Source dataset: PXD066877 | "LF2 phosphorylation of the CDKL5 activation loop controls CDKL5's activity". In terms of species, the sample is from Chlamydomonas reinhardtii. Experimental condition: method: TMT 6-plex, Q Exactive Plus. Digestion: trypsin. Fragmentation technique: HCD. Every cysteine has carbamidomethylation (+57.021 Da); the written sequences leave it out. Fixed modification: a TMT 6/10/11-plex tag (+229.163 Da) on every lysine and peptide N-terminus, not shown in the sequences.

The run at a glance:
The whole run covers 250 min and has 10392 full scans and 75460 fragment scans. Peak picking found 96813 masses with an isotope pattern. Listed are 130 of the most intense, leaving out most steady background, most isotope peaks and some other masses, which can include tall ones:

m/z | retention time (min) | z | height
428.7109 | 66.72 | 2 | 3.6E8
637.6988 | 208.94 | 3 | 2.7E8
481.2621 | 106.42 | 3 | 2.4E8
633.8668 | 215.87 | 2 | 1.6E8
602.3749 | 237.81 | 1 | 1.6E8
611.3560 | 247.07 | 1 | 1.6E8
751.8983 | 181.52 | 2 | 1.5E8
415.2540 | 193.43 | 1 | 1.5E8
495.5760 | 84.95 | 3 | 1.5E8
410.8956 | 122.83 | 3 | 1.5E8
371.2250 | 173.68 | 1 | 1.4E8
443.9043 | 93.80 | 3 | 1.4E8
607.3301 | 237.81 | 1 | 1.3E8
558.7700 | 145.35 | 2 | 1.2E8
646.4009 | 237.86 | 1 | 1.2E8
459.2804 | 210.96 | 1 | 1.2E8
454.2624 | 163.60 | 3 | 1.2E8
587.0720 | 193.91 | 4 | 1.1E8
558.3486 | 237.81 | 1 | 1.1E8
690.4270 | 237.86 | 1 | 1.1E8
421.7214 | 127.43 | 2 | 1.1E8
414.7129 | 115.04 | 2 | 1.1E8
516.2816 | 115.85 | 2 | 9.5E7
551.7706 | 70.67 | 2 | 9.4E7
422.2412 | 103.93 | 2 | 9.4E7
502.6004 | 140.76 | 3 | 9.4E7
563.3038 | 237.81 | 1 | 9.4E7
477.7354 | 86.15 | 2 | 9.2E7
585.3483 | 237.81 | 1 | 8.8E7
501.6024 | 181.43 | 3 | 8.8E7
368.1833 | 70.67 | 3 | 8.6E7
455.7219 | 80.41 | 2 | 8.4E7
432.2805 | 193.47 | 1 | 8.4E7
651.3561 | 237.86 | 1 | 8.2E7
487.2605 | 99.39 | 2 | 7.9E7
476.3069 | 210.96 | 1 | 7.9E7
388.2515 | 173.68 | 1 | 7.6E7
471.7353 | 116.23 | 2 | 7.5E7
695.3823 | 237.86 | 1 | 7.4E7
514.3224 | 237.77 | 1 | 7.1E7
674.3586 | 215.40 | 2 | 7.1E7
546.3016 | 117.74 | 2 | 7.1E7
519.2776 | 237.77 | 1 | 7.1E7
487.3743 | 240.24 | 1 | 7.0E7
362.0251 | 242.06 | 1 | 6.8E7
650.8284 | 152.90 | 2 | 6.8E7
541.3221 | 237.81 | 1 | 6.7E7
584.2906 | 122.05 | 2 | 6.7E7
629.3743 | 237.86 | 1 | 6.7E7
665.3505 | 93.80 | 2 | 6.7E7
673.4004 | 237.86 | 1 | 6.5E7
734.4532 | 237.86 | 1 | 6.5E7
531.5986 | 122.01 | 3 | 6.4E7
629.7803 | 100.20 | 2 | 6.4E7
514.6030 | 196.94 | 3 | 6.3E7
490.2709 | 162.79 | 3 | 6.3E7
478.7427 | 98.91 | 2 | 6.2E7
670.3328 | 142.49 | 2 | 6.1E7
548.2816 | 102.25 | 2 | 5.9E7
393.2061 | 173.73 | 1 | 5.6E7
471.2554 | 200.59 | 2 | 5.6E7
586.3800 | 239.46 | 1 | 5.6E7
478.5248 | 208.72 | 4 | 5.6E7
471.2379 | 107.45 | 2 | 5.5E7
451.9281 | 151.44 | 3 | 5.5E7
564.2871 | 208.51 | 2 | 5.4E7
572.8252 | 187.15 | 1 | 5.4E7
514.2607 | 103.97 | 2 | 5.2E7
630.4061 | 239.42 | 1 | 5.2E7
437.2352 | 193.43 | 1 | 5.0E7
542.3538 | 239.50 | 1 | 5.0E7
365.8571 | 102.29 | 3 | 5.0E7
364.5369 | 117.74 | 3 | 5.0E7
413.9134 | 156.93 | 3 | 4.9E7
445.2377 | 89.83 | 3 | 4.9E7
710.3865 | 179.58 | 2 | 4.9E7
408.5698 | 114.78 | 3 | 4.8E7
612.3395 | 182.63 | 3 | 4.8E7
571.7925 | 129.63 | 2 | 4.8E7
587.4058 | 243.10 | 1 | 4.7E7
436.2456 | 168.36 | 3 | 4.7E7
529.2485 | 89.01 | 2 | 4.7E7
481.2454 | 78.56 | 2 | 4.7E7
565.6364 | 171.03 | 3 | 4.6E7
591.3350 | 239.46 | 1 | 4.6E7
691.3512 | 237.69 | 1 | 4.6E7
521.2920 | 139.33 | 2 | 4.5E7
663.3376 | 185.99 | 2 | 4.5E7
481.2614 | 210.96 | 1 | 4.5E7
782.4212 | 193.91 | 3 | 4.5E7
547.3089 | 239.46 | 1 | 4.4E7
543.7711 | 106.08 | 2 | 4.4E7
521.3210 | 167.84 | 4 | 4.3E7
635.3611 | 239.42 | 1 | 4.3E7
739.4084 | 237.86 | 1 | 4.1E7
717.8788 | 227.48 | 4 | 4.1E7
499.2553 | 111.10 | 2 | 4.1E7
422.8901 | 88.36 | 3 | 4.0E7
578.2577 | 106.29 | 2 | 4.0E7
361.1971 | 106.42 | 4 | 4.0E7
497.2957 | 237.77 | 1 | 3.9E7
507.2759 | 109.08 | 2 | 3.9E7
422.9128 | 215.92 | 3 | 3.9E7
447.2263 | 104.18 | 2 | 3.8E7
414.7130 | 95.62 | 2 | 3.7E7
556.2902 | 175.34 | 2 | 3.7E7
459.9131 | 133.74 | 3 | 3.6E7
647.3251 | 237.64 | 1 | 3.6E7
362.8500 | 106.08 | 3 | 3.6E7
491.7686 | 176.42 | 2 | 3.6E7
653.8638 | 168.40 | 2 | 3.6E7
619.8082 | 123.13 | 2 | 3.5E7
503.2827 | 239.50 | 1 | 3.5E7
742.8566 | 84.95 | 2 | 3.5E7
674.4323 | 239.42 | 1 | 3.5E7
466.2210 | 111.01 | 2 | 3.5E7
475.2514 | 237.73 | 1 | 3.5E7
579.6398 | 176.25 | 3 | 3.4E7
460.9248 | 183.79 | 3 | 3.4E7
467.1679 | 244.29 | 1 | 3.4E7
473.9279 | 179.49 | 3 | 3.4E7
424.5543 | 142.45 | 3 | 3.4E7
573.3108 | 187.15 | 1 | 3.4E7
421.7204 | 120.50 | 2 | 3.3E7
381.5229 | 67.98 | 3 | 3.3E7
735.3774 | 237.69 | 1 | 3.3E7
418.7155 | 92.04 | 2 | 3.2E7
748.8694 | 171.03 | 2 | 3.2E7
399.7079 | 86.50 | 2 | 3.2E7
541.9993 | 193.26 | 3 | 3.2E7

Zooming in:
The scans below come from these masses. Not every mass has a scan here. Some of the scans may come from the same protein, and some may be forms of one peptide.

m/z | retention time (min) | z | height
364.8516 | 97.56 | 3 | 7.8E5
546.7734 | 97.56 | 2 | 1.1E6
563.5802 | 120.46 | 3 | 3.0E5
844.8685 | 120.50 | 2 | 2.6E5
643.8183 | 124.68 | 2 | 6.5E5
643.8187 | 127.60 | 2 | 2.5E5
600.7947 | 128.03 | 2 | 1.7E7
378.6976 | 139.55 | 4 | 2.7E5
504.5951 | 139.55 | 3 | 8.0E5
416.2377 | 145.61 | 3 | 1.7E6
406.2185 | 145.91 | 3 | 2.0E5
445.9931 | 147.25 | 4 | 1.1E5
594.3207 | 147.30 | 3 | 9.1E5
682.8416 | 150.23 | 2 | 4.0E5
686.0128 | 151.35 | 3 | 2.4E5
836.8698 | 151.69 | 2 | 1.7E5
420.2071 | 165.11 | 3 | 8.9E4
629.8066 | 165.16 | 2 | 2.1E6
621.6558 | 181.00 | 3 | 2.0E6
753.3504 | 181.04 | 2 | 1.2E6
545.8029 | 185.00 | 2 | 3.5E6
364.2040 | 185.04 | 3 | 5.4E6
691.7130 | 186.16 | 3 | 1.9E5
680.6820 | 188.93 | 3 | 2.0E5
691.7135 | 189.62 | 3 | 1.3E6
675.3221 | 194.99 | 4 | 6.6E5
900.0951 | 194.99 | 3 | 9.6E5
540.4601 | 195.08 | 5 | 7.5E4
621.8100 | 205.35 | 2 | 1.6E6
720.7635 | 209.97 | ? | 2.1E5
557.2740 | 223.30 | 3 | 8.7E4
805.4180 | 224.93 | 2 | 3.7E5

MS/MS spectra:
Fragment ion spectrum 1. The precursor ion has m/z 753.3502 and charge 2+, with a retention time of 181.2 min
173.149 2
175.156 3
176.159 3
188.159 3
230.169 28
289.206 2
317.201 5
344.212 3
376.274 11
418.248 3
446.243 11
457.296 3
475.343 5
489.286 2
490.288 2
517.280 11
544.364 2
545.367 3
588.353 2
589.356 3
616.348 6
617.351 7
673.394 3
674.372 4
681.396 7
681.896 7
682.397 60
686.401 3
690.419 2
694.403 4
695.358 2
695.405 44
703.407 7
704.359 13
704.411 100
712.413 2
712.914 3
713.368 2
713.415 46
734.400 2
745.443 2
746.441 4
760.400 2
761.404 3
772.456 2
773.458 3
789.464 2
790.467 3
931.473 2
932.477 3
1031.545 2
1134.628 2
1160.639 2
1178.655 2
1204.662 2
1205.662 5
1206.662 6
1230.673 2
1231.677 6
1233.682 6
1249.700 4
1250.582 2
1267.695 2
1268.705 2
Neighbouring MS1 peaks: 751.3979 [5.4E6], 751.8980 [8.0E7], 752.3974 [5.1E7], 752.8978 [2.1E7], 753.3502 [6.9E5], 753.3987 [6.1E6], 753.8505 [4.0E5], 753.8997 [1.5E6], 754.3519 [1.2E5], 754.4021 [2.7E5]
Ion assignments: 344.212: b1 +N, 457.296: b2 +L, 734.400: b4 +YN, 704.359: precursor-H3PO4(2+), 230.169: cleaved tag
Shortlist:
1. NLYNAT(+79.97)GSNSR 30%
2. NLYNATGSNS(+79.97)R 30%
3. NLYNATGS(+79.97)NSR 25%
4. NLY(+79.97)NATGSNSR 5%
Positional isomers that this scan does not fully resolve.

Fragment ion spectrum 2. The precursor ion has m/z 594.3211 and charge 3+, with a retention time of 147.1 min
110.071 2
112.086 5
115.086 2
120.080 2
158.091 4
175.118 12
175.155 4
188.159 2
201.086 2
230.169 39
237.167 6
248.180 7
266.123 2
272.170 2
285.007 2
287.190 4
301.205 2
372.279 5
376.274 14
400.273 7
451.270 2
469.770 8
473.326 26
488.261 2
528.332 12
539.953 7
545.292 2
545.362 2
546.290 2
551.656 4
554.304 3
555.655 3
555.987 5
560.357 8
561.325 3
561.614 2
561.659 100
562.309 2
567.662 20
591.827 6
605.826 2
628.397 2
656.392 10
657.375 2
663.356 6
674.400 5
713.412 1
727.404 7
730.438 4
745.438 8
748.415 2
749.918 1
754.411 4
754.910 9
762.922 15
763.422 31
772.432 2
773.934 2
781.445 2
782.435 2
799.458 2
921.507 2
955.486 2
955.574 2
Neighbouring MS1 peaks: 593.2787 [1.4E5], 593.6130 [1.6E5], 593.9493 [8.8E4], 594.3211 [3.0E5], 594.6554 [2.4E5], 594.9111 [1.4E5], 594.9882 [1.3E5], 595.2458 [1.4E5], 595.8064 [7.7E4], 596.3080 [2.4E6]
Ion assignments: 376.274: y1 +K, 473.326: y2 +P, 237.167: y2(2+), 560.357: y3 +S, 674.400: y4 +N, 745.438: y5 +A, 451.270: y6(2+) +R, 287.190: b1 +G, 400.273: b2 +L, 528.332: b3 +Q, 656.392: b4 +Q, 713.412: b5 +G, 272.170: y3-NH3(2+), 657.375: y4-NH3, 782.435: b6-H3PO4, 469.770: b7-H3PO4(2+), 562.309: b9-H3PO4(2+), 605.826: b10-H3PO4(2+), 372.279: a2, 628.397: a4, 561.659: precursor-H3PO4(3+), 112.086: immonium R-NH3, 230.169: cleaved tag
Shortlist:
1. GLQQGS(+79.97)RANSPK 99%

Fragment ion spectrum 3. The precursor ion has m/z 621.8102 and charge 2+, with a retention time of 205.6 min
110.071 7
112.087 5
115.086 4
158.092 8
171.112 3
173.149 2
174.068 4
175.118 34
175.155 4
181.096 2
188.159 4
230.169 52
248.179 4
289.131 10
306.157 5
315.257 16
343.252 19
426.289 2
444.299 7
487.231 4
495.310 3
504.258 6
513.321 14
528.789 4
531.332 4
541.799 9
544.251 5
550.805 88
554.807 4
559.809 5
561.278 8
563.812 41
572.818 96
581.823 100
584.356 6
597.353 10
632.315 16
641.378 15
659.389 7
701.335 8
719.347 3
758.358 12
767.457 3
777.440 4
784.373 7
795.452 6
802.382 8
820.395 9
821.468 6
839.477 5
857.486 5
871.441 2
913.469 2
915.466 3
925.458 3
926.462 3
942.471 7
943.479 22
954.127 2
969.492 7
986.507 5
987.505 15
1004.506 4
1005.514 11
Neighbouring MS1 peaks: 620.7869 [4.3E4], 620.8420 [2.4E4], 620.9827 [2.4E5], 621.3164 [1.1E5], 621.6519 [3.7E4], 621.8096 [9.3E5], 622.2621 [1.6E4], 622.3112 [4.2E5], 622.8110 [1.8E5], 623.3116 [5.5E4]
Ion assignments: 175.118: y1 +R, 306.157: y2 +M, 504.258: y4 +PT, 561.278: y5 +G, 632.315: y6 +A, 343.252: b1 +I, 444.299: b2 +T, 158.092: y1-NH3, 289.131: y2-NH3, 487.231: y4-NH3, 544.251: y5-NH3, 701.335: y7-H3PO4, 802.382: y8-H3PO4, 426.289: b2-H2O, 513.321: b3-H3PO4, 584.356: b4-H3PO4, 641.378: b5-H3PO4, 839.477: b7-H3PO4, 315.257: a1, 572.818: precursor-H3PO4(2+), 112.087: immonium R-NH3, 230.169: cleaved tag
Shortlist:
1. ITS(+79.97)AGPTMR 95%

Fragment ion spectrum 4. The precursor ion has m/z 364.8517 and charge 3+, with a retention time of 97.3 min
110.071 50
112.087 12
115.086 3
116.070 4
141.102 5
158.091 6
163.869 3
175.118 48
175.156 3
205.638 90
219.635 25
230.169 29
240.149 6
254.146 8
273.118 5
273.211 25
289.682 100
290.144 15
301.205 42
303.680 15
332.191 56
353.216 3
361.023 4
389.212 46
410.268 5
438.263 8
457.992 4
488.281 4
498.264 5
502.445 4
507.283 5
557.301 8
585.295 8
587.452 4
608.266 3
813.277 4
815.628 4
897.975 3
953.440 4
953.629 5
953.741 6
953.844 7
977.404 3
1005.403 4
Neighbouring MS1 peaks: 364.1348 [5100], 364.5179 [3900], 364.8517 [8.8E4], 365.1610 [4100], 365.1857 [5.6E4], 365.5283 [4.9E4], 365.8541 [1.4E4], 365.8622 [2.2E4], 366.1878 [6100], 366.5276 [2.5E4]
Ion assignments: 175.118: y1 +R, 290.144: y2 +D, 389.212: y3 +V, 488.281: y4 +V, 301.205: b1 +A, 438.263: b2 +H, 219.635: b2(2+), 158.091: y1-NH3, 273.118: y2-NH3, 557.301: y5-H3PO4, 507.283: b3-H3PO4, 254.146: b3-H3PO4(2+), 303.680: b4-H3PO4(2+), 353.216: b5-H3PO4(2+), 273.211: a1, 410.268: a2, 332.191: precursor-H3PO4(3+), 110.071: immonium H, 112.087: immonium R-NH3, 230.169: cleaved tag
Shortlist:
1. AHS(+79.97)VVDR 99%

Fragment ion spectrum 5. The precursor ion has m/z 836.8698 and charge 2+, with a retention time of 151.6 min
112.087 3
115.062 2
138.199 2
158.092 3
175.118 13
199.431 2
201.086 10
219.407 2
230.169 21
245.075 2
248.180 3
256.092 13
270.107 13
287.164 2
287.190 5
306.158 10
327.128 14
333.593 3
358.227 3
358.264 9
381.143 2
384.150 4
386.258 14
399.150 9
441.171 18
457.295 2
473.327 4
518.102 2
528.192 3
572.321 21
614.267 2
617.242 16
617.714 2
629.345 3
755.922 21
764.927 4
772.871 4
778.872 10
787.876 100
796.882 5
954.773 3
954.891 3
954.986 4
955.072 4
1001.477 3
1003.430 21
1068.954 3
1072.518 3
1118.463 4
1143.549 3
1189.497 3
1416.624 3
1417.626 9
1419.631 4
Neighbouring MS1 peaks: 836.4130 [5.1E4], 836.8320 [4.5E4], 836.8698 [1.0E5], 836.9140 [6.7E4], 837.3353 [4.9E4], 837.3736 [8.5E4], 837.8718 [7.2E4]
Ion assignments: 175.118: y1 +R, 306.158: y2 +M, 287.190: b1 +G, 386.258: b2 +V, 457.295: b3 +A, 572.321: b4 +D, 629.345: b5 +G, 1001.477: b11, 1072.518: b12 +A, 1143.549: b13 +A, 158.092: y1-NH3, 1003.430: y13-H3PO4, 1118.463: y14-H3PO4, 1189.497: y15-H3PO4, 358.264: a2, 787.876: precursor-H3PO4(2+), 112.087: immonium R-NH3, 230.169: cleaved tag
Shortlist:
1. GVADGSGGGGGAAGS(+79.97)MR 99%

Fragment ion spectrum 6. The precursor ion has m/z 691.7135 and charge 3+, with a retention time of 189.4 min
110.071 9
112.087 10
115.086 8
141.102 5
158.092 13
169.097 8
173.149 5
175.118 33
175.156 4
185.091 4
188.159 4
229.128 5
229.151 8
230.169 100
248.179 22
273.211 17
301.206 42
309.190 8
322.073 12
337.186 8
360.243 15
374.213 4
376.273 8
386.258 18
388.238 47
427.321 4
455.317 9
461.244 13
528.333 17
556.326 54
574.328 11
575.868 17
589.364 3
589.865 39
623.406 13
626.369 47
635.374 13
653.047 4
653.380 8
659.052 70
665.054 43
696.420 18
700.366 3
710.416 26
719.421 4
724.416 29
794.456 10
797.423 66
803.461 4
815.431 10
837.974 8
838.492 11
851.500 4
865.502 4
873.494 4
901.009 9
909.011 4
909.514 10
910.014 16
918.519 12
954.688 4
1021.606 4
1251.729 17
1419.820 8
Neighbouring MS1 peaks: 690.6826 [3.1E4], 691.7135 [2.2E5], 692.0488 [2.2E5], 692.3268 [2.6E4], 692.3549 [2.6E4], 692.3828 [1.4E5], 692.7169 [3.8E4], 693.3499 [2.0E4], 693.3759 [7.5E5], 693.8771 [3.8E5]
Ion assignments: 175.118: y1 +R, 374.213: y4 +GAA, 461.244: y5 +S, 574.328: y6 +I, 301.206: b1 +A, 388.238: b2 +S, 556.326: b4 +PA, 653.380: b5 +P, 724.416: b6 +A, 589.865: b8(2+) +PK, 158.092: y1-NH3, 229.128: y2-NH3, 700.366: y8-H3PO4, 797.423: y9-H3PO4, 1251.729: y11-H3PO4, 626.369: y11-H3PO4(2+), 1419.820: y13-H3PO4, 710.416: y13-H3PO4(2+), 794.456: y15-H3PO4(2+), 837.974: y16-H3PO4(2+), 635.374: b5-H2O, 803.461: b7-H2O, 865.502: b15-H3PO4(2+), 273.211: a1, 360.243: a2, 528.333: a4, 696.420: a6, 659.052: precursor-H3PO4(3+), 141.102: internal-PA-CO, 169.097: internal-PA, 185.091: internal-SP, 337.186: internal-PAPA, 427.321: internal-PK-CO, 455.317: internal-PK, 623.406: internal-PAPK, 112.087: immonium R-NH3, 230.169: cleaved tag
Shortlist:
1. ASPAPAPKPGS(+79.97)ISGAAR 99%

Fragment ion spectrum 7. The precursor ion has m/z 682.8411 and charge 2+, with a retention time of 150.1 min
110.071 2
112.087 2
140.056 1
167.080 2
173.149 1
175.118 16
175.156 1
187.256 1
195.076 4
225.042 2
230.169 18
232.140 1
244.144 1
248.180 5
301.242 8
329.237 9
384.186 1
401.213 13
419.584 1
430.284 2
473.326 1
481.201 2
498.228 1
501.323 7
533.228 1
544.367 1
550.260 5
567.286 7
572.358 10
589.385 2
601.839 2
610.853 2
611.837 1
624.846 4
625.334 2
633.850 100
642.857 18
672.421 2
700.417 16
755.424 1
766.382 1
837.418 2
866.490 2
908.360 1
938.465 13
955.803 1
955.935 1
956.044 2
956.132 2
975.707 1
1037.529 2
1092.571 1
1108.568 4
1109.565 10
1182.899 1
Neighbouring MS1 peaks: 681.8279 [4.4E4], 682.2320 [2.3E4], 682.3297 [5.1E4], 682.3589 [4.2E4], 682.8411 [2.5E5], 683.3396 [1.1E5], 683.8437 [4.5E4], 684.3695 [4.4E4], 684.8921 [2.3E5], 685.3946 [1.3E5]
Ion assignments: 175.118: y1 +R, 401.213: y3 +PE, 329.237: b1 +V, 430.284: b2 +T, 501.323: b3 +A, 572.358: b4 +A, 700.417: b5 +Q, 384.186: y3-NH3, 567.286: y5-H3PO4, 766.382: y7-H3PO4, 837.418: y8-H3PO4, 938.465: y9-H3PO4, 866.490: b7-H3PO4, 301.242: a1, 473.326: a3, 544.367: a4, 672.421: a5, 633.850: precursor-H3PO4(2+), 112.087: immonium R-NH3, 230.169: cleaved tag
Shortlist:
1. VTAAQPS(+79.97)PER 99%

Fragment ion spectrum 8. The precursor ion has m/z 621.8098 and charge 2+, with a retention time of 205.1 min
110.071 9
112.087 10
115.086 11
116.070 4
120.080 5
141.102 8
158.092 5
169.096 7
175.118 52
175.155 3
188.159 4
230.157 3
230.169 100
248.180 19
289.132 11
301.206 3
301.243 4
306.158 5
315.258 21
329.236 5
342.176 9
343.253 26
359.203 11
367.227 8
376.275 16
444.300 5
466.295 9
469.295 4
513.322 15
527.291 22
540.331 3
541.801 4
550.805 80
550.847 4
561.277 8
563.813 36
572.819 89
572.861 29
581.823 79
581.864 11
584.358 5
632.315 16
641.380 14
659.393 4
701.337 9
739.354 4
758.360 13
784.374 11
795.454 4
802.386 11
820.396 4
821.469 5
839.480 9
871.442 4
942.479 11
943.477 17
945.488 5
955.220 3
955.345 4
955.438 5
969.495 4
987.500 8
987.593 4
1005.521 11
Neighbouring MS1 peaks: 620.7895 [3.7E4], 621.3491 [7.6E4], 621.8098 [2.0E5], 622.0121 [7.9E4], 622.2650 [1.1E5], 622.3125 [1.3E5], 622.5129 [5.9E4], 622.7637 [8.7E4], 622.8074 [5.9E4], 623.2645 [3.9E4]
Same precursor as scan 3. The peaks in common include scan 3's b1, b2, y1, y2, y5 and y6.
Ion assignments: 175.118: y1 +R, 306.158: y2 +M, 561.277: y5 +GPT, 632.315: y6 +A, 343.253: b1 +I, 444.300: b2 +T, 739.354: b5 +S(+79.97)AG, 158.092: y1-NH3, 289.132: y2-NH3, 701.337: y7-H3PO4, 802.386: y8-H3PO4, 513.322: b3-H3PO4, 584.358: b4-H3PO4, 641.380: b5-H3PO4, 839.480: b7-H3PO4, 315.258: a1, 572.819: precursor-H3PO4(2+), 112.087: immonium R-NH3, 230.169: cleaved tag
Shortlist:
1. ITS(+79.97)AGPTMR 99%

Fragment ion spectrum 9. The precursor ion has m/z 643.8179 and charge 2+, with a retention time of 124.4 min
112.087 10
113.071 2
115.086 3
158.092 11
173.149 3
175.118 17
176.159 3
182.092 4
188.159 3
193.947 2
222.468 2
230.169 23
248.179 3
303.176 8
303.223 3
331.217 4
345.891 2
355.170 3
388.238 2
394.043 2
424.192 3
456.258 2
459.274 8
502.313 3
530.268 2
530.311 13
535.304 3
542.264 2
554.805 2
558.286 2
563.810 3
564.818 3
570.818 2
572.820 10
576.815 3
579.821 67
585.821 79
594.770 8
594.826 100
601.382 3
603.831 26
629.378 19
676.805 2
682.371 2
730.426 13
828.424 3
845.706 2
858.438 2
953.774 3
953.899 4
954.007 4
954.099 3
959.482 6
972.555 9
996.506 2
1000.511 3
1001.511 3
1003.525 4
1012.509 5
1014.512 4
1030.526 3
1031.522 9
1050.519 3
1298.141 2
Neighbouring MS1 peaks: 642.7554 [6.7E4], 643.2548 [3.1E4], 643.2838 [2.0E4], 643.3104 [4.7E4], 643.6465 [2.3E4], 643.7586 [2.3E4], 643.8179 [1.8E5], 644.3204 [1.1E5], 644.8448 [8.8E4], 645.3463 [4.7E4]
Ion assignments: 175.118: y1 +R, 303.176: y3 +AG, 331.217: b1 +T, 388.238: b2 +G, 459.274: b3 +A, 530.311: b4 +A, 629.378: b5 +V, 730.426: b6 +T, 158.092: y1-NH3, 858.438: y10-H3PO4, 303.223: a1, 502.313: a4, 601.382: a5, 594.826: precursor-H3PO4(2+), 112.087: immonium R-NH3, 230.169: cleaved tag
Shortlist:
1. TGAAVTSS(+79.97)AGR 65%
2. TGAAVTS(+79.97)SAGR 30%
Positional isomers that this scan does not fully resolve.

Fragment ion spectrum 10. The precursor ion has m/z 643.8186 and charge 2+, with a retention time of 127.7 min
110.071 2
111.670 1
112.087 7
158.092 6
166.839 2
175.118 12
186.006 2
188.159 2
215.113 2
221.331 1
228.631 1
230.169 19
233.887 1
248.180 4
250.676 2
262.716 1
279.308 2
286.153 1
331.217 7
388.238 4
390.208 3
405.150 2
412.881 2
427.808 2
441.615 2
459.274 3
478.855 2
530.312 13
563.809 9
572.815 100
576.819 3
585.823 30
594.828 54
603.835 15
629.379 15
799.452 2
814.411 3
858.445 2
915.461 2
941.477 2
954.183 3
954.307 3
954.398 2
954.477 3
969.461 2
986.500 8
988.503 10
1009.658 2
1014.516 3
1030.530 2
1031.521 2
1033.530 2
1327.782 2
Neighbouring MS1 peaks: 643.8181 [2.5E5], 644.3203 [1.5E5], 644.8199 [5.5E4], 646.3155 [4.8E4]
Ion assignments: 175.118: y1 +R, 390.208: y4 +SAG, 331.217: b1 +T, 388.238: b2 +G, 459.274: b3 +A, 530.312: b4 +A, 629.379: b5 +V, 158.092: y1-NH3, 215.113: y2-NH3, 286.153: y3-NH3, 858.445: y10-H3PO4, 799.452: b7-H3PO4, 594.828: precursor-H3PO4(2+), 112.087: immonium R-NH3, 230.169: cleaved tag
Shortlist:
1. TGAAVTS(+79.97)SAGR 75%
2. TGAAVT(+79.97)SSAGR 25%
Positional isomers that this scan does not fully resolve.

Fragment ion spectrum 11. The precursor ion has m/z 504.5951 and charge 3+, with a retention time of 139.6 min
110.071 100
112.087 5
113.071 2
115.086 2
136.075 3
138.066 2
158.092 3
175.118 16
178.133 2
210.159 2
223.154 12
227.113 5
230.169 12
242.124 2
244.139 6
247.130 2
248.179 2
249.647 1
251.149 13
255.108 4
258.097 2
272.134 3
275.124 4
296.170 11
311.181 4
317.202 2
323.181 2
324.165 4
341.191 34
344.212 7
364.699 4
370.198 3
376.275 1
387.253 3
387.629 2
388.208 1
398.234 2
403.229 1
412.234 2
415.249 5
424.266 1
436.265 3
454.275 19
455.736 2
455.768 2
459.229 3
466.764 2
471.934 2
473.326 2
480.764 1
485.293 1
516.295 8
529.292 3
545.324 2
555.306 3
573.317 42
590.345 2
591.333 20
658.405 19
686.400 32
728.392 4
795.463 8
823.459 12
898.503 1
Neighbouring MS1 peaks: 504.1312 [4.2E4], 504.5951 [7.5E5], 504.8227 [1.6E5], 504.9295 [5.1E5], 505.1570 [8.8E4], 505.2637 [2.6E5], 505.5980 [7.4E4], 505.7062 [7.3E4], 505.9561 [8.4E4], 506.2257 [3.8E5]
Ion assignments: 175.118: y1 +R, 344.212: b1 +N, 415.249: b2 +A, 516.295: b3 +T, 573.317: b4 +G, 686.400: b5 +L, 823.459: b6 +H, 412.234: b6(2+), 480.764: b7(2+) +H, 158.092: y1-NH3, 244.139: y2-H3PO4, 341.191: y3-H3PO4, 454.275: y4-H3PO4, 591.333: y5-H3PO4, 296.170: y5-H3PO4(2+), 728.392: y6-H3PO4, 364.699: y6-H3PO4(2+), 898.503: y8-H3PO4, 555.306: b4-H2O, 403.229: b6-H2O(2+), 387.253: a2, 545.324: a4, 658.405: a5, 795.463: a6, 471.934: precursor-H3PO4(3+), 223.154: internal-LH-CO, 247.130: internal-HH-CO, 251.149: internal-LH, 275.124: internal-HH, 388.208: internal-LHH, 110.071: immonium H, 112.087: immonium R-NH3, 230.169: cleaved tag
Shortlist:
1. NATGLHHLPS(+79.97)R 99%

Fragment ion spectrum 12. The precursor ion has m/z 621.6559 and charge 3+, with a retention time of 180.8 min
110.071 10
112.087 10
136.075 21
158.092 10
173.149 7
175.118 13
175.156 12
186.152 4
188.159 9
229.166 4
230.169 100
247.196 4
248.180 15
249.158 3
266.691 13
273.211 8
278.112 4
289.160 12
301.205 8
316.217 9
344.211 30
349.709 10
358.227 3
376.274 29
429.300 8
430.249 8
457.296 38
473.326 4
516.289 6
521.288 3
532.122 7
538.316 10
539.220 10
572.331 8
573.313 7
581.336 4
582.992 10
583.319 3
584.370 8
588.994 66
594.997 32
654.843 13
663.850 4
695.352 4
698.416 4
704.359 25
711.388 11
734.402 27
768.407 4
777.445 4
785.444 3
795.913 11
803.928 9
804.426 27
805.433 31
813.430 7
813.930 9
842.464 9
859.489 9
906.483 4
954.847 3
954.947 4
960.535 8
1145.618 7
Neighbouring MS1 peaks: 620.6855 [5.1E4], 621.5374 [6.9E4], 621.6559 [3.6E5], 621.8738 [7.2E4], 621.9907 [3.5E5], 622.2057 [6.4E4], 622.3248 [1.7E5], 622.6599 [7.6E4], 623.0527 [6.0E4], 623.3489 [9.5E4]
Ion assignments: 376.274: y1 +K, 266.691: y2(2+) +R, 344.211: b1 +N, 457.296: b2 +L, 734.402: b4 +YN, 805.433: b5 +A, 906.483: b6 +T, 301.205: y3-H3PO4(2+), 859.489: y6-H3PO4, 430.249: y6-H3PO4(2+), 960.535: y7-H3PO4, 516.289: y8-H3PO4(2+), 1145.618: y9-H3PO4, 573.313: y9-H3PO4(2+), 654.843: y10-H3PO4(2+), 711.388: y11-H3PO4(2+), 695.352: b11-H3PO4(2+), 316.217: a1, 429.300: a2, 777.445: a5, 588.994: precursor-H3PO4(3+), 278.112: internal-YN, 112.087: immonium R-NH3, 136.075: immonium Y, 230.169: cleaved tag
Shortlist:
1. NLYNATGSNS(+79.97)RK 80%
2. NLYNATGS(+79.97)NSRK 20%
Positional isomers that this scan does not fully resolve.

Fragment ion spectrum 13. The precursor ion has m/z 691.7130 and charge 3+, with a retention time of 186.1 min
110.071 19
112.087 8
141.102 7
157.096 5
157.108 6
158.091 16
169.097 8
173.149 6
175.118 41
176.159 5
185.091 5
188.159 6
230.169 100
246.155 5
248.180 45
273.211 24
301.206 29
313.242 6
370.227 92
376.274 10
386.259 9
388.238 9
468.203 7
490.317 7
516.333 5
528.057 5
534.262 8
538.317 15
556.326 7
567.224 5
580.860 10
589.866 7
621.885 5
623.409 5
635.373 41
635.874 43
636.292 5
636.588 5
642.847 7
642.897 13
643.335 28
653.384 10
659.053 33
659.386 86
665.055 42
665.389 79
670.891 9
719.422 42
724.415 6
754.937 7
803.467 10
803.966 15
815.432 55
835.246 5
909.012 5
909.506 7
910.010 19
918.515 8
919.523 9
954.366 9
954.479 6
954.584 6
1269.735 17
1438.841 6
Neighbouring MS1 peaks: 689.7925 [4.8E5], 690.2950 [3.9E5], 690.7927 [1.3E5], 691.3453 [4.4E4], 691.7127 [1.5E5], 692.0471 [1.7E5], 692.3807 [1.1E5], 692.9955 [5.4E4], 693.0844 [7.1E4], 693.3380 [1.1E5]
Ion assignments: 175.118: y1 +R, 246.155: y2 +A, 815.432: y9, 1269.735: y11 +PK, 635.373: y11(2+), 670.891: y12(2+) +A, 719.422: y13(2+) +P, 754.937: y14(2+) +A, 803.467: y15(2+) +P, 301.206: b1 +A, 468.203: b2 +S(+79.97), 636.292: b4 +PA, 157.108: y1-H2O, 158.091: y1-NH3, 370.227: b2-H3PO4, 538.317: b4-H3PO4, 580.860: b8-H3PO4(2+), 273.211: a1, 659.053: precursor-H3PO4(3+), 112.087: immonium R-NH3, 230.169: cleaved tag, 635.874: y11(2+) iso1, 803.966: y15(2+) iso1
Shortlist:
1. AS(+79.97)PAPAPKPGSISGAAR 99%

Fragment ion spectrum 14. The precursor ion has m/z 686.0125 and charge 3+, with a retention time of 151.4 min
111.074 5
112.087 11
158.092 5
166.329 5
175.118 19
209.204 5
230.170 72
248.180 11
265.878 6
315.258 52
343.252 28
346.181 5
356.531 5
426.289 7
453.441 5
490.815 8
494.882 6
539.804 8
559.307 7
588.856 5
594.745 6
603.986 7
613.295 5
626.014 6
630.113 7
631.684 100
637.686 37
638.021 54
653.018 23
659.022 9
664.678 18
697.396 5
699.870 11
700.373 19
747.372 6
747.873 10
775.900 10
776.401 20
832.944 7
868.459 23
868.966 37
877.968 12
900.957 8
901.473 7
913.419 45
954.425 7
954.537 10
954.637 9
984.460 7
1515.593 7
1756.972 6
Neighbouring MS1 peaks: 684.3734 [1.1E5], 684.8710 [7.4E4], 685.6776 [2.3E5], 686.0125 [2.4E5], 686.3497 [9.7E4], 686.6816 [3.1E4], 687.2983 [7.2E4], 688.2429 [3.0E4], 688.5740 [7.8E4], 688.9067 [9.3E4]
Ion assignments: 175.118: y1 +R, 346.181: y4 +GGG, 913.419: y12, 984.460: y13 +A, 699.870: y15(2+) +GK, 343.252: b1 +I, 158.092: y1-NH3, 426.289: b2-CH4SO, 559.307: b3-H3PO4, 315.258: a1, 653.018: precursor-H3PO4(3+), 112.087: immonium R-NH3, 230.170: cleaved tag, 700.373: y15(2+) iso1
Shortlist:
1. IM(+15.99)S(+79.97)GKAPGGGGGGQGGGR as its M+1 isotope 85%

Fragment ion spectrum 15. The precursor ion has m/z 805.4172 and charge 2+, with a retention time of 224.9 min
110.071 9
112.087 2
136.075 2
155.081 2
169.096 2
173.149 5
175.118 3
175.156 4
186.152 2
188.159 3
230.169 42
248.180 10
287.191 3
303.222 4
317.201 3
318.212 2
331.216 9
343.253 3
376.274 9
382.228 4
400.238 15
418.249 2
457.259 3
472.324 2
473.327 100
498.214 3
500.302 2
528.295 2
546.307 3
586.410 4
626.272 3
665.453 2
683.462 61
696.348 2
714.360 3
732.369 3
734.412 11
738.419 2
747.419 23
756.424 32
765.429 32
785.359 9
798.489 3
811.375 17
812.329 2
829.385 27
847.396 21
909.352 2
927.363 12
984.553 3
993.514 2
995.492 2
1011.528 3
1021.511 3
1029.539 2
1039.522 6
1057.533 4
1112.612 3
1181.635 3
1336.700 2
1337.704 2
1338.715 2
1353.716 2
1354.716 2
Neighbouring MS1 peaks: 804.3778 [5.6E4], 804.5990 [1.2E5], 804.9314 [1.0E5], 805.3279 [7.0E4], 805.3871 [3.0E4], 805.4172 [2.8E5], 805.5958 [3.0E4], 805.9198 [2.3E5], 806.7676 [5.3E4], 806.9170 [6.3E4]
Ion assignments: 376.274: y1 +K, 473.327: y2 +P, 586.410: y3 +L, 683.462: y4 +P, 798.489: y5 +D, 984.553: y7 +GE, 528.295: y8(2+) +A, 1112.612: y9 +G, 331.216: b1 +T, 498.214: b2 +S(+79.97), 626.272: b4 +GA, 812.329: b6 +GE, 927.363: b7 +D, 665.453: y4-H2O, 1181.635: y10-H3PO4, 400.238: b2-H3PO4, 457.259: b3-H3PO4, 714.360: b6-H3PO4, 829.385: b7-H3PO4, 909.352: b7-H2O, 1039.522: b9-H3PO4, 303.222: a1, 756.424: precursor-H3PO4(2+), 230.169: cleaved tag
Shortlist:
1. TS(+79.97)GAGEDPLPK 99%

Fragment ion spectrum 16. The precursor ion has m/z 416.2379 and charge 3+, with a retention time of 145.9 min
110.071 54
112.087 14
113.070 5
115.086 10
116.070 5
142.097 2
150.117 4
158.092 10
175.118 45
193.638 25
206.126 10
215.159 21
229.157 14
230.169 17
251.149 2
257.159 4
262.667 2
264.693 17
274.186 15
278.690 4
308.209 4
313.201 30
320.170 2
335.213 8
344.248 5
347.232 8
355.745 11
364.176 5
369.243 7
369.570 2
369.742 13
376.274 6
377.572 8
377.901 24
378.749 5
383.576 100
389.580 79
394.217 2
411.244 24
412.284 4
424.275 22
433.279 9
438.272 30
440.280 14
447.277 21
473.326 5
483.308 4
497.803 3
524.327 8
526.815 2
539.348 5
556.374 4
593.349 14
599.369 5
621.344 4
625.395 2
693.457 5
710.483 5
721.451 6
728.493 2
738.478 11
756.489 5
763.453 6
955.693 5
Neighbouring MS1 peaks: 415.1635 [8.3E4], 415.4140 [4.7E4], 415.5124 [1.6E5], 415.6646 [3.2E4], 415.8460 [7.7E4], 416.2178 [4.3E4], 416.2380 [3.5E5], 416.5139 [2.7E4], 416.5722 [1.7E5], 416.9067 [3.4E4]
Ion assignments: 175.118: y1 +R, 274.186: y2 +V, 411.244: y3 +H, 206.126: y3(2+), 524.327: y4 +I, 262.667: y4(2+), 193.638: b1(2+) +R, 229.157: b2(2+) +A, 556.374: b3 +V, 278.690: b3(2+), 158.092: y1-NH3, 257.159: y2-NH3, 394.217: y3-NH3, 593.349: y5-H3PO4, 763.453: y7-H3PO4, 440.280: b2-NH3, 539.348: b3-NH3, 625.395: b4-H3PO4, 313.201: b4-H3PO4(2+), 738.478: b5-H3PO4, 369.742: b5-H3PO4(2+), 438.272: b6-H3PO4(2+), 383.576: precursor-H3PO4(3+), 251.149: internal-IH, 110.071: immonium H, 112.087: immonium R-NH3, 230.169: cleaved tag
Shortlist:
1. RAVS(+79.97)IHVR 99%

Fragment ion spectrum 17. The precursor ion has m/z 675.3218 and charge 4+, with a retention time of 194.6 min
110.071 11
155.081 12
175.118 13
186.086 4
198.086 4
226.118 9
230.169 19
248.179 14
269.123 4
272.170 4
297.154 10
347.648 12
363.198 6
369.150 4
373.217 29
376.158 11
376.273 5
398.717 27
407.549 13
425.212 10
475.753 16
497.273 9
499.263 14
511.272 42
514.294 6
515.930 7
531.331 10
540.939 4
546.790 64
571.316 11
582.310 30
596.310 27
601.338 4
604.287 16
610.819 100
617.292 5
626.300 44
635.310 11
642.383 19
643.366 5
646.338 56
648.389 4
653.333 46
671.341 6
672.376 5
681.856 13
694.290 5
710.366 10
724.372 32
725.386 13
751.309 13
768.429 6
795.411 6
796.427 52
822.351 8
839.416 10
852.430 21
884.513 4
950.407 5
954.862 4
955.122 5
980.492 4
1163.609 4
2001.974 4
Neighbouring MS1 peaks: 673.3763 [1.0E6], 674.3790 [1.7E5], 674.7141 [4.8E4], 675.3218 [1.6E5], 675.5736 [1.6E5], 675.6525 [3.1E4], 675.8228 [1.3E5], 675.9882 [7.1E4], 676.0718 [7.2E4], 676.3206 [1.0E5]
Ion assignments: 175.118: y1 +R, 373.217: y3 +PT, 694.290: y6 +PGS(+79.97), 347.648: y6(2+), 751.309: y7 +G, 376.158: y7(2+), 822.351: y8 +A, 950.407: y10 +GA, 514.294: b2 +FH, 571.316: b3 +G, 725.386: b5 +PG, 363.198: b5(2+), 796.427: b6 +A, 398.717: b6(2+), 475.753: b8(2+) +PG, 511.272: b9(2+) +A, 546.790: b10(2+) +A, 1163.609: b11 +A, 582.310: b11(2+), 610.819: b12(2+) +G, 646.338: b13(2+) +A, 681.856: b14(2+) +A, 710.366: b15(2+) +G, 839.416: b19(2+), 499.263: y5-H3PO4, 596.310: y6-H3PO4, 653.333: y7-H3PO4, 724.372: y8-H3PO4, 795.411: y9-H3PO4, 852.430: y10-H3PO4, 980.492: y12-H3PO4, 768.429: a6, 155.081: internal-GP, 186.086: internal-GGA, 226.118: internal-PGA, 297.154: internal-APGA, 425.212: internal-PGAAAG, 110.071: immonium H, 230.169: cleaved tag
Shortlist:
1. FHGPGAPGAAAGAAGSGGGAGAAGPGS(+79.97)PTR 99%

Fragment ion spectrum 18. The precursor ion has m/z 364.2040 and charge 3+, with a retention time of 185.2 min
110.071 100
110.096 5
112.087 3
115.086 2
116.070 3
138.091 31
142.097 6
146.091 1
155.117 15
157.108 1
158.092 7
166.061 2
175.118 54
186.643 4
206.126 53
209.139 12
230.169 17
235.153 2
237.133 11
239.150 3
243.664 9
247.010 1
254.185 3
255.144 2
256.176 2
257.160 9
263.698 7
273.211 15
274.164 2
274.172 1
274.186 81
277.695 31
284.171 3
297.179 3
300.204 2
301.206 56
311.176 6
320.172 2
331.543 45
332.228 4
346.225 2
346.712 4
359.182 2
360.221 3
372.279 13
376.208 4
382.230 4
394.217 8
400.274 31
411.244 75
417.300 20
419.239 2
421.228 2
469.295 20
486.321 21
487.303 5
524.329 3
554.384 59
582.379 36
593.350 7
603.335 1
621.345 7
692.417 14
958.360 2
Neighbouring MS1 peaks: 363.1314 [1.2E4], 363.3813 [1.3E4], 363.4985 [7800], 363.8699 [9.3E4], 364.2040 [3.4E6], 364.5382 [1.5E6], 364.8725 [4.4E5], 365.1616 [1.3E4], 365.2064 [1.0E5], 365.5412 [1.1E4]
Compared with scan 16, this peptide measures about 156.10 Da lighter. Shared peaks include that scan's y1, y2, y3, y3(2+) and y4. Moved by the same mass: that scan's b3 to 400.274 (b2 here).
Ion assignments: 175.118: y1 +R, 274.186: y2 +V, 411.244: y3 +H, 206.126: y3(2+), 524.329: y4 +I, 301.206: b1 +A, 400.274: b2 +V, 157.108: y1-H2O, 158.092: y1-NH3, 256.176: y2-H2O, 257.160: y2-NH3, 394.217: y3-NH3, 593.350: y5-H3PO4, 297.179: y5-H3PO4(2+), 692.417: y6-H3PO4, 346.712: y6-H3PO4(2+), 469.295: b3-H3PO4, 582.379: b4-H3PO4, 360.221: b5-H3PO4(2+), 273.211: a1, 372.279: a2, 331.543: precursor-H3PO4(3+), 209.139: internal-HV-CO, 237.133: internal-HV, 110.071: immonium H, 112.087: immonium R-NH3, 230.169: cleaved tag
Shortlist:
1. AVS(+79.97)IHVR 99%

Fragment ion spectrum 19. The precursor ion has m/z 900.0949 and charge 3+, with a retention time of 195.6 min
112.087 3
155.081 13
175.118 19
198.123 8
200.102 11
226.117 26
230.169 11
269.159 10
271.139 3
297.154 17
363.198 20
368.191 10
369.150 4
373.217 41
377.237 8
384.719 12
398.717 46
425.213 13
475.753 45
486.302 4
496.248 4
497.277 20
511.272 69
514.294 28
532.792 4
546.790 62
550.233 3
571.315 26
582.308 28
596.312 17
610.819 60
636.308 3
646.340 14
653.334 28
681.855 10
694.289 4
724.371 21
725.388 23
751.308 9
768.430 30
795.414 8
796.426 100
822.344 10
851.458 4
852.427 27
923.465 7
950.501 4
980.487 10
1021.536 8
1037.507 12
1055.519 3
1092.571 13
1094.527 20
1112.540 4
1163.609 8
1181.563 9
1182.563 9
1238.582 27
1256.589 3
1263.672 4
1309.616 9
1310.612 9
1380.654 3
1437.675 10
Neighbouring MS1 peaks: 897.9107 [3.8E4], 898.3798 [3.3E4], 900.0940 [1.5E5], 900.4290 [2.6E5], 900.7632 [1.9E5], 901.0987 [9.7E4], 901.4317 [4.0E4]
Same neutral mass as scan 17, at another charge. Shared peaks include scan 17's b12(2+), b13(2+), b14(2+), y1, y3, y6, y7 and y8.
Ion assignments: 175.118: y1 +R, 373.217: y3 +PT, 694.289: y6 +PGS(+79.97), 751.308: y7 +G, 822.344: y8 +A, 377.237: b1 +F, 514.294: b2 +H, 571.315: b3 +G, 725.388: b5 +PG, 363.198: b5(2+), 796.426: b6 +A, 398.717: b6(2+), 950.501: b8 +PG, 475.753: b8(2+), 1021.536: b9 +A, 511.272: b9(2+), 1092.571: b10 +A, 546.790: b10(2+), 1163.609: b11 +A, 582.308: b11(2+), 610.819: b12(2+) +G, 646.340: b13(2+) +A, 681.855: b14(2+) +A, 596.312: y6-H3PO4, 653.334: y7-H3PO4, 724.371: y8-H3PO4, 795.414: y9-H3PO4, 852.427: y10-H3PO4, 923.465: y11-H3PO4, 980.487: y12-H3PO4, 1037.507: y13-H3PO4, 1094.527: y14-H3PO4, 1181.563: y15-H3PO4, 1238.582: y16-H3PO4, 1309.616: y17-H3PO4, 1380.654: y18-H3PO4, 1437.675: y19-H3PO4, 486.302: a2, 768.430: a6, 155.081: internal-GP, 200.102: internal-GAA, 226.117: internal-PGA, 271.139: internal-GAAA, 297.154: internal-APGA, 368.191: internal-PGAAA, 425.213: internal-PGAAAG, 112.087: immonium R-NH3, 230.169: cleaved tag, 1182.563: y15-H3PO4 iso1, 1310.612: y17-H3PO4 iso1
Shortlist:
1. FHGPGAPGAAAGAAGSGGGAGAAGPGS(+79.97)PTR 99%

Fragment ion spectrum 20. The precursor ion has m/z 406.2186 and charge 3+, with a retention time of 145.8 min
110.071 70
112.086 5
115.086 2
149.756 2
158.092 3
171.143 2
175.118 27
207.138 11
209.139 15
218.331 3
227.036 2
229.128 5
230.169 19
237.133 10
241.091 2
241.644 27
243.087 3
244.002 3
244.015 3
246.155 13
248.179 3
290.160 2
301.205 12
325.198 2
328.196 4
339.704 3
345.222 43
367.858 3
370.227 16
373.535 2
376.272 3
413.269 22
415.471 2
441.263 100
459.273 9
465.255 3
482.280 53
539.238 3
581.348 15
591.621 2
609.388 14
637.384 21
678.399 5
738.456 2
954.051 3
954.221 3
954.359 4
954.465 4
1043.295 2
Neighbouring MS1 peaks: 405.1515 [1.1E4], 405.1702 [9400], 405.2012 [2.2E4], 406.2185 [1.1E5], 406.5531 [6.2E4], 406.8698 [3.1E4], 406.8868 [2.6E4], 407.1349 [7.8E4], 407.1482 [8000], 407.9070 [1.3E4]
Ion assignments: 175.118: y1 +R, 246.155: y2 +A, 345.222: y3 +V, 482.280: y4 +H, 241.644: y4(2+), 581.348: y5 +V, 678.399: y6 +P, 339.704: y6(2+), 301.205: b1 +A, 539.238: b3 +S(+79.97)A, 158.092: y1-NH3, 229.128: y2-NH3, 328.196: y3-NH3, 465.255: y4-NH3, 370.227: b2-H3PO4, 441.263: b3-H3PO4, 637.384: b5-H3PO4, 209.139: internal-VH-CO, 237.133: internal-VH, 110.071: immonium H, 112.086: immonium R-NH3, 230.169: cleaved tag
Shortlist:
1. AS(+79.97)APVHVAR 99%

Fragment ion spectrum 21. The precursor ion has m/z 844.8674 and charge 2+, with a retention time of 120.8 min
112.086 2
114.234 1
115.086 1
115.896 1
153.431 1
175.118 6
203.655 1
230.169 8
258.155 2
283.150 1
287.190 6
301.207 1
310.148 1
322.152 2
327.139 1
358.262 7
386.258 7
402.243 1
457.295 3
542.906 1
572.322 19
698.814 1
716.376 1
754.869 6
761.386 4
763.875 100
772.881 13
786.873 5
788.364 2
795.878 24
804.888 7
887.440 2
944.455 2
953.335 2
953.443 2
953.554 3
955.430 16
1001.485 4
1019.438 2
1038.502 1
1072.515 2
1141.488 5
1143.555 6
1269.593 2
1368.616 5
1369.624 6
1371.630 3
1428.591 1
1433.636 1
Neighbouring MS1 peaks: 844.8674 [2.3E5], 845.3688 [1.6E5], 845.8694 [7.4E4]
Against scan 5, the neutral mass is about 16.00 Da heavier. Shared peaks include that scan's b1, b2, b3, b4, b11, b12, b13 and y1. Moved by the same mass: scan 5's y2 to 322.152.
Ion assignments: 175.118: y1 +R, 322.152: y2 +M(+15.99), 287.190: b1 +G, 386.258: b2 +V, 457.295: b3 +A, 572.322: b4 +D, 716.376: b6 +GS, 887.440: b9 +GGG, 944.455: b10 +G, 1001.485: b11 +G, 1072.515: b12 +A, 1143.555: b13 +A, 258.155: y2-CH4SO, 1019.438: y13-H3PO4, 1269.593: b15-H3PO4, 358.262: a2, 795.878: precursor-H3PO4(2+), 112.086: immonium R-NH3, 230.169: cleaved tag
Shortlist:
1. GVADGSGGGGGAAGS(+79.97)M(+15.99)R 99%

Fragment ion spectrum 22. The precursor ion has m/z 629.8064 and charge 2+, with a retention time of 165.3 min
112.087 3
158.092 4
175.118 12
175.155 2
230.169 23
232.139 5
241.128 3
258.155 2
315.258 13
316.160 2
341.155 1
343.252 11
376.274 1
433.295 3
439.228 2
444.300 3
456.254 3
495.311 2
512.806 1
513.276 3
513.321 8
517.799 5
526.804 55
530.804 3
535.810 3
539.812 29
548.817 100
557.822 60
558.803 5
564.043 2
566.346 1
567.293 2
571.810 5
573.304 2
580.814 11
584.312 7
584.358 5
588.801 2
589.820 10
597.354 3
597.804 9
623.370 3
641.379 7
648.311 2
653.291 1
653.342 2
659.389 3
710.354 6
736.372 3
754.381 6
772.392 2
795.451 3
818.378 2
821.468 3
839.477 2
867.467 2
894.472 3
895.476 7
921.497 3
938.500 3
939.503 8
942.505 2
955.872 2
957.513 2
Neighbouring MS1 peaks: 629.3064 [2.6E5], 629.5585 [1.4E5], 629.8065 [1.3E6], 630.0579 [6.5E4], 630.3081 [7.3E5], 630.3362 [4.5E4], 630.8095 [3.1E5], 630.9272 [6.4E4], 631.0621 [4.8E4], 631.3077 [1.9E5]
Compared with scan 3, the neutral mass is about 15.99 Da heavier. The peaks in common include that scan's b1, b2 and y1. Shifted by that mass: scan 3's y6 to 648.311.
Ion assignments: 175.118: y1 +R, 648.311: y6, 343.252: b1 +I, 444.300: b2 +T, 158.092: y1-NH3, 258.155: y2-CH4SO, 456.254: y4-CH4SO, 513.276: y5-CH4SO, 584.312: y6-CH4SO, 818.378: y8-H3PO4, 513.321: b3-H3PO4, 584.358: b4-H3PO4, 641.379: b5-H3PO4, 839.477: b7-H3PO4, 315.258: a1, 580.814: precursor-H3PO4(2+), 597.804: precursor-CH4SO(2+), 112.087: immonium R-NH3, 230.169: cleaved tag
Shortlist:
1. ITS(+79.97)AGPTM(+15.99)R 95%

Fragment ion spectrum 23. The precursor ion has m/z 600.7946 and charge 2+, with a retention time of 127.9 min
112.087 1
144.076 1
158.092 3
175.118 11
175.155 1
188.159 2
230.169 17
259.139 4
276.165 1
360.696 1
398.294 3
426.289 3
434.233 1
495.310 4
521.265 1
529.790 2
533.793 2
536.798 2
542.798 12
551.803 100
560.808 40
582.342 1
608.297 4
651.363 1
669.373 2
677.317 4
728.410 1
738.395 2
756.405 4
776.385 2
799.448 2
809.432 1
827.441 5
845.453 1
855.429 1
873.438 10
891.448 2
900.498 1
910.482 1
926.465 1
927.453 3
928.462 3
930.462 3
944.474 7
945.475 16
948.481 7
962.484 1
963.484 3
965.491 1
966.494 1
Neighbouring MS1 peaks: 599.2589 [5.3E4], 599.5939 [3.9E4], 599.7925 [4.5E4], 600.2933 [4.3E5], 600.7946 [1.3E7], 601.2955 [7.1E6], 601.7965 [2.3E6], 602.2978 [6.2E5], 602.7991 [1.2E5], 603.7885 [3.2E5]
Ion assignments: no assignments
Shortlist: not identified

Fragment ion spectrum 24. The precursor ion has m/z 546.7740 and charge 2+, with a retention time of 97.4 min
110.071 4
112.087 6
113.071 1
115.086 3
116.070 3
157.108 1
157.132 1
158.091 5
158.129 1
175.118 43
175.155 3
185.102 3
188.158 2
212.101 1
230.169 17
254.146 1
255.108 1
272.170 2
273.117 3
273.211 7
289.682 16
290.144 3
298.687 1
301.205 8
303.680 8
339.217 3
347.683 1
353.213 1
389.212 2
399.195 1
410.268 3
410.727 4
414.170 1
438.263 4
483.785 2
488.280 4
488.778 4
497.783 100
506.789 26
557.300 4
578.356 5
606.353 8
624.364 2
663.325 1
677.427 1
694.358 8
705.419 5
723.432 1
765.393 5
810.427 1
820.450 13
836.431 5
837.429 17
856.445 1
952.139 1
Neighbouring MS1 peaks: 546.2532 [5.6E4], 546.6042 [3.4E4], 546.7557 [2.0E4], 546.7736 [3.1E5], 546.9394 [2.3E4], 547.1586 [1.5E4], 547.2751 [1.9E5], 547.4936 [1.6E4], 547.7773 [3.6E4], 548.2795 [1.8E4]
The same neutral mass as scan 4, at another charge and at about the same time. Shared peaks include that scan's b1, b2, y1, y2, y3 and y4.
Ion assignments: 175.118: y1 +R, 290.144: y2 +D, 389.212: y3 +V, 488.280: y4 +V, 301.205: b1 +A, 438.263: b2 +H, 157.108: y1-H2O, 158.091: y1-NH3, 273.117: y2-NH3, 557.300: y5-H3PO4, 694.358: y6-H3PO4, 347.683: y6-H3PO4(2+), 606.353: b4-H3PO4, 303.680: b4-H3PO4(2+), 705.419: b5-H3PO4, 353.213: b5-H3PO4(2+), 820.450: b6-H3PO4, 410.727: b6-H3PO4(2+), 273.211: a1, 410.268: a2, 497.783: precursor-H3PO4(2+), 110.071: immonium H, 112.087: immonium R-NH3, 230.169: cleaved tag
Shortlist:
1. AHS(+79.97)VVDR 99%

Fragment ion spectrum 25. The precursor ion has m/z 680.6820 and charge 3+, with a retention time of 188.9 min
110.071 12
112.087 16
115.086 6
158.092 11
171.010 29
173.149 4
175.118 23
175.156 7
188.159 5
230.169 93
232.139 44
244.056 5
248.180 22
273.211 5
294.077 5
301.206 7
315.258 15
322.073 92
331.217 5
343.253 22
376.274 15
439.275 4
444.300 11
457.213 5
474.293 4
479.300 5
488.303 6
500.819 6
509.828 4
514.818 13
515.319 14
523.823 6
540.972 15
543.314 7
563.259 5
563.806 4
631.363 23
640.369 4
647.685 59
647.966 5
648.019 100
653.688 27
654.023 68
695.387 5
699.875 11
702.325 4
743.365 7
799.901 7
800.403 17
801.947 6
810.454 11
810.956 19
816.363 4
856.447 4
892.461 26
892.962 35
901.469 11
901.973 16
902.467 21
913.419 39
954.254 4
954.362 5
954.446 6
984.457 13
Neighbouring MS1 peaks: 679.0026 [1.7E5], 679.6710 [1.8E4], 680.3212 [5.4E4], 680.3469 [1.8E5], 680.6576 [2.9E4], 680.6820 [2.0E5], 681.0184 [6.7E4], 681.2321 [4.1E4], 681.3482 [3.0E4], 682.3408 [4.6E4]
Ion assignments: 175.118: y1 +R, 232.139: y2 +G, 702.325: y9, 816.363: y11 +GG, 913.419: y12 +P, 457.213: y12(2+), 984.457: y13 +A, 699.875: y15(2+) +GK, 343.253: b1 +I, 474.293: b2 +M, 563.806: b6(2+), 158.092: y1-NH3, 799.901: y17-H3PO4(2+), 543.314: b3-H3PO4, 479.300: b5-H3PO4(2+), 514.818: b6-H3PO4(2+), 315.258: a1, 647.685: precursor-H3PO4(3+), 112.087: immonium R-NH3, 230.169: cleaved tag, 515.319: b6-H3PO4(2+) iso1, 648.019: precursor-H3PO4(3+) iso1, 800.403: y17-H3PO4(2+) iso1
Shortlist:
1. IMS(+79.97)GKAPGGGGGGQGGGR as its M+1 isotope 99%

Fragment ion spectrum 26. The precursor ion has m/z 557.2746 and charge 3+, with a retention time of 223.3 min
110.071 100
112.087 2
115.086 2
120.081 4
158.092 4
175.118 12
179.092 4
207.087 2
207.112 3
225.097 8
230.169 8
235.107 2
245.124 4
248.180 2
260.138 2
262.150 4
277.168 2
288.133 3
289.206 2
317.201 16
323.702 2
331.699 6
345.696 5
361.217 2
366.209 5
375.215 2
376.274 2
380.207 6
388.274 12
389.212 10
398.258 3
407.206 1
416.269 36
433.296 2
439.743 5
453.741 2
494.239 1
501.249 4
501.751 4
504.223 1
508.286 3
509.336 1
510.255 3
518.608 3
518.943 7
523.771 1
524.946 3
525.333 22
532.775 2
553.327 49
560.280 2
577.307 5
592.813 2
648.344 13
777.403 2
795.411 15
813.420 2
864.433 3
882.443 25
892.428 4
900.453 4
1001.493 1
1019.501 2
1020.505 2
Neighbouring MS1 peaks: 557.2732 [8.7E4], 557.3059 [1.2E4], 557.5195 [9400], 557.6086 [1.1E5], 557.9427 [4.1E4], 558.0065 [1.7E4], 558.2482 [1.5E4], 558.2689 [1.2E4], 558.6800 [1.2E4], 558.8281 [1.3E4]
Ion assignments: 175.118: y1 +R, 262.150: y2 +S, 361.217: y3 +V, 508.286: y4 +F, 317.201: b1 +S, 416.269: b2 +V, 553.327: b3 +H, 277.168: b3(2+), 345.696: b4(2+) +H, 389.212: b5(2+) +S, 158.092: y1-NH3, 245.124: y2-NH3, 577.307: y5-H3PO4, 648.344: y6-H3PO4, 795.411: y7-H3PO4, 882.443: y8-H3PO4, 1019.501: y9-H3PO4, 510.255: y9-H3PO4(2+), 398.258: b2-H2O, 380.207: b5-H2O(2+), 453.741: b6-H2O(2+), 532.775: b8-H3PO4(2+), 289.206: a1, 388.274: a2, 525.333: a3, 207.087: internal-HS-H2O, 207.112: internal-SF-CO, 225.097: internal-HS, 235.107: internal-SF, 110.071: immonium H, 112.087: immonium R-NH3, 120.081: immonium F, 230.169: cleaved tag, 1020.505: y9-H3PO4 iso1
Shortlist:
1. SVHHSFAS(+79.97)FVSR 98%

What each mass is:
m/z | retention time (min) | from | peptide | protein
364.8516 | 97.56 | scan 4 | AHS(+79.97)VVDR | Uncharacterized protein (A0A2K3DW27)
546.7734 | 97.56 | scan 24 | AHS(+79.97)VVDR | Uncharacterized protein (A0A2K3DW27)
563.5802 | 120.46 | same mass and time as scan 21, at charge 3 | GVADGSGGGGGAAGS(+79.97)M(+15.99)R | Uncharacterized protein (A0A2K3CW18)
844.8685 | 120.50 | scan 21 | GVADGSGGGGGAAGS(+79.97)M(+15.99)R | Uncharacterized protein (A0A2K3CW18)
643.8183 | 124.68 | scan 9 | TGAAVTSS(+79.97)AGR (site uncertain) | Uncharacterized protein (A0A2K3DW27)
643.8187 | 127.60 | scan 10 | TGAAVTS(+79.97)SAGR (site uncertain) | Uncharacterized protein (A0A2K3DW27)
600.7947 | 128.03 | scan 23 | unknown | -
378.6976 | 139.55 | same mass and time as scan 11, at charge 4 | NATGLHHLPS(+79.97)R | Uncharacterized protein (A0A2K3DW27)
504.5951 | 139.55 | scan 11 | NATGLHHLPS(+79.97)R | Uncharacterized protein (A0A2K3DW27)
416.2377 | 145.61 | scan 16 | RAVS(+79.97)IHVR | Uncharacterized protein (A0A2K3DW27)
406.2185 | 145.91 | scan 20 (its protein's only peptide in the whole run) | AS(+79.97)APVHVAR | Uncharacterized protein (A8IDG9) (rests on one peptide)
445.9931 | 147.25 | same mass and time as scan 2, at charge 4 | GLQQGS(+79.97)RANSPK | EF-hand domain-containing protein (A0A2K3D2Q7)
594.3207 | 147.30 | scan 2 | GLQQGS(+79.97)RANSPK | EF-hand domain-containing protein (A0A2K3D2Q7)
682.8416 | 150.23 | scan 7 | VTAAQPS(+79.97)PER | EF-hand domain-containing protein (A0A2K3D2Q7)
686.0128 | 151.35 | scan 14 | IM(+15.99)S(+79.97)GKAPGGGGGGQGGGR as its M+1 isotope | Uncharacterized protein (A0A2K3DW27)
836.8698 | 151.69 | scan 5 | GVADGSGGGGGAAGS(+79.97)MR | Uncharacterized protein (A0A2K3CW18)
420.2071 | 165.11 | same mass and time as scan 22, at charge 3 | ITS(+79.97)AGPTM(+15.99)R | Uncharacterized protein (A0A2K3DW27)
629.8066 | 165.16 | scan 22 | ITS(+79.97)AGPTM(+15.99)R | Uncharacterized protein (A0A2K3DW27)
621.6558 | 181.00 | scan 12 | NLYNATGSNS(+79.97)RK (site uncertain) | Uncharacterized protein (A0A2K3DW27)
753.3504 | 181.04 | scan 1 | NLYNAT(+79.97)GSNSR (site uncertain) | Uncharacterized protein (A0A2K3DW27)
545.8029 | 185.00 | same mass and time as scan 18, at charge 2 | AVS(+79.97)IHVR | Uncharacterized protein (A0A2K3DW27)
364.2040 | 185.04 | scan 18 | AVS(+79.97)IHVR | Uncharacterized protein (A0A2K3DW27)
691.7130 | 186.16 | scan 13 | AS(+79.97)PAPAPKPGSISGAAR | Uncharacterized protein (A0A2K3DW27)
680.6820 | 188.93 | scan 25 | IMS(+79.97)GKAPGGGGGGQGGGR as its M+1 isotope | Uncharacterized protein (A0A2K3DW27)
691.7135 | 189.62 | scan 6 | ASPAPAPKPGS(+79.97)ISGAAR | Uncharacterized protein (A0A2K3DW27)
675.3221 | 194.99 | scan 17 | FHGPGAPGAAAGAAGSGGGAGAAGPGS(+79.97)PTR | Uncharacterized protein (A0A2K3DW27)
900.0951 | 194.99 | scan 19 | FHGPGAPGAAAGAAGSGGGAGAAGPGS(+79.97)PTR | Uncharacterized protein (A0A2K3DW27)
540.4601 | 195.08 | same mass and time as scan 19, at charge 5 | FHGPGAPGAAAGAAGSGGGAGAAGPGS(+79.97)PTR | Uncharacterized protein (A0A2K3DW27)
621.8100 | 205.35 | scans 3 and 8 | ITS(+79.97)AGPTMR | Uncharacterized protein (A0A2K3DW27)
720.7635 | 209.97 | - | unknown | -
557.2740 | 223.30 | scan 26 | SVHHSFAS(+79.97)FVSR | Uncharacterized protein (A0A2K3DW27)
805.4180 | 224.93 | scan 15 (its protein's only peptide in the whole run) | TS(+79.97)GAGEDPLPK | WW domain-containing protein (A0A2K3D995) (rests on one peptide)

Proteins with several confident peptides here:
- Scans 1, 3, 4, 6, 8, 9, 10, 11, 12, 13, 14, 16, 17, 18, 19, 22, 24, 25 and 26: 12 peptides of Uncharacterized protein (CHLRE_03g156700v5, A0A2K3DW27). These scans cover residues 577-587, 901-908, 1272-1283, 1309-1315, 1342-1383, 1394-1413, 1510-1526 and 1603-1620 of its 1755 residues.
- Scans 2 and 7: 2 peptides of EF-hand domain-containing protein (CHLRE_12g509350v5, A0A2K3D2Q7). These scans cover residues 236-257 of its 366 residues.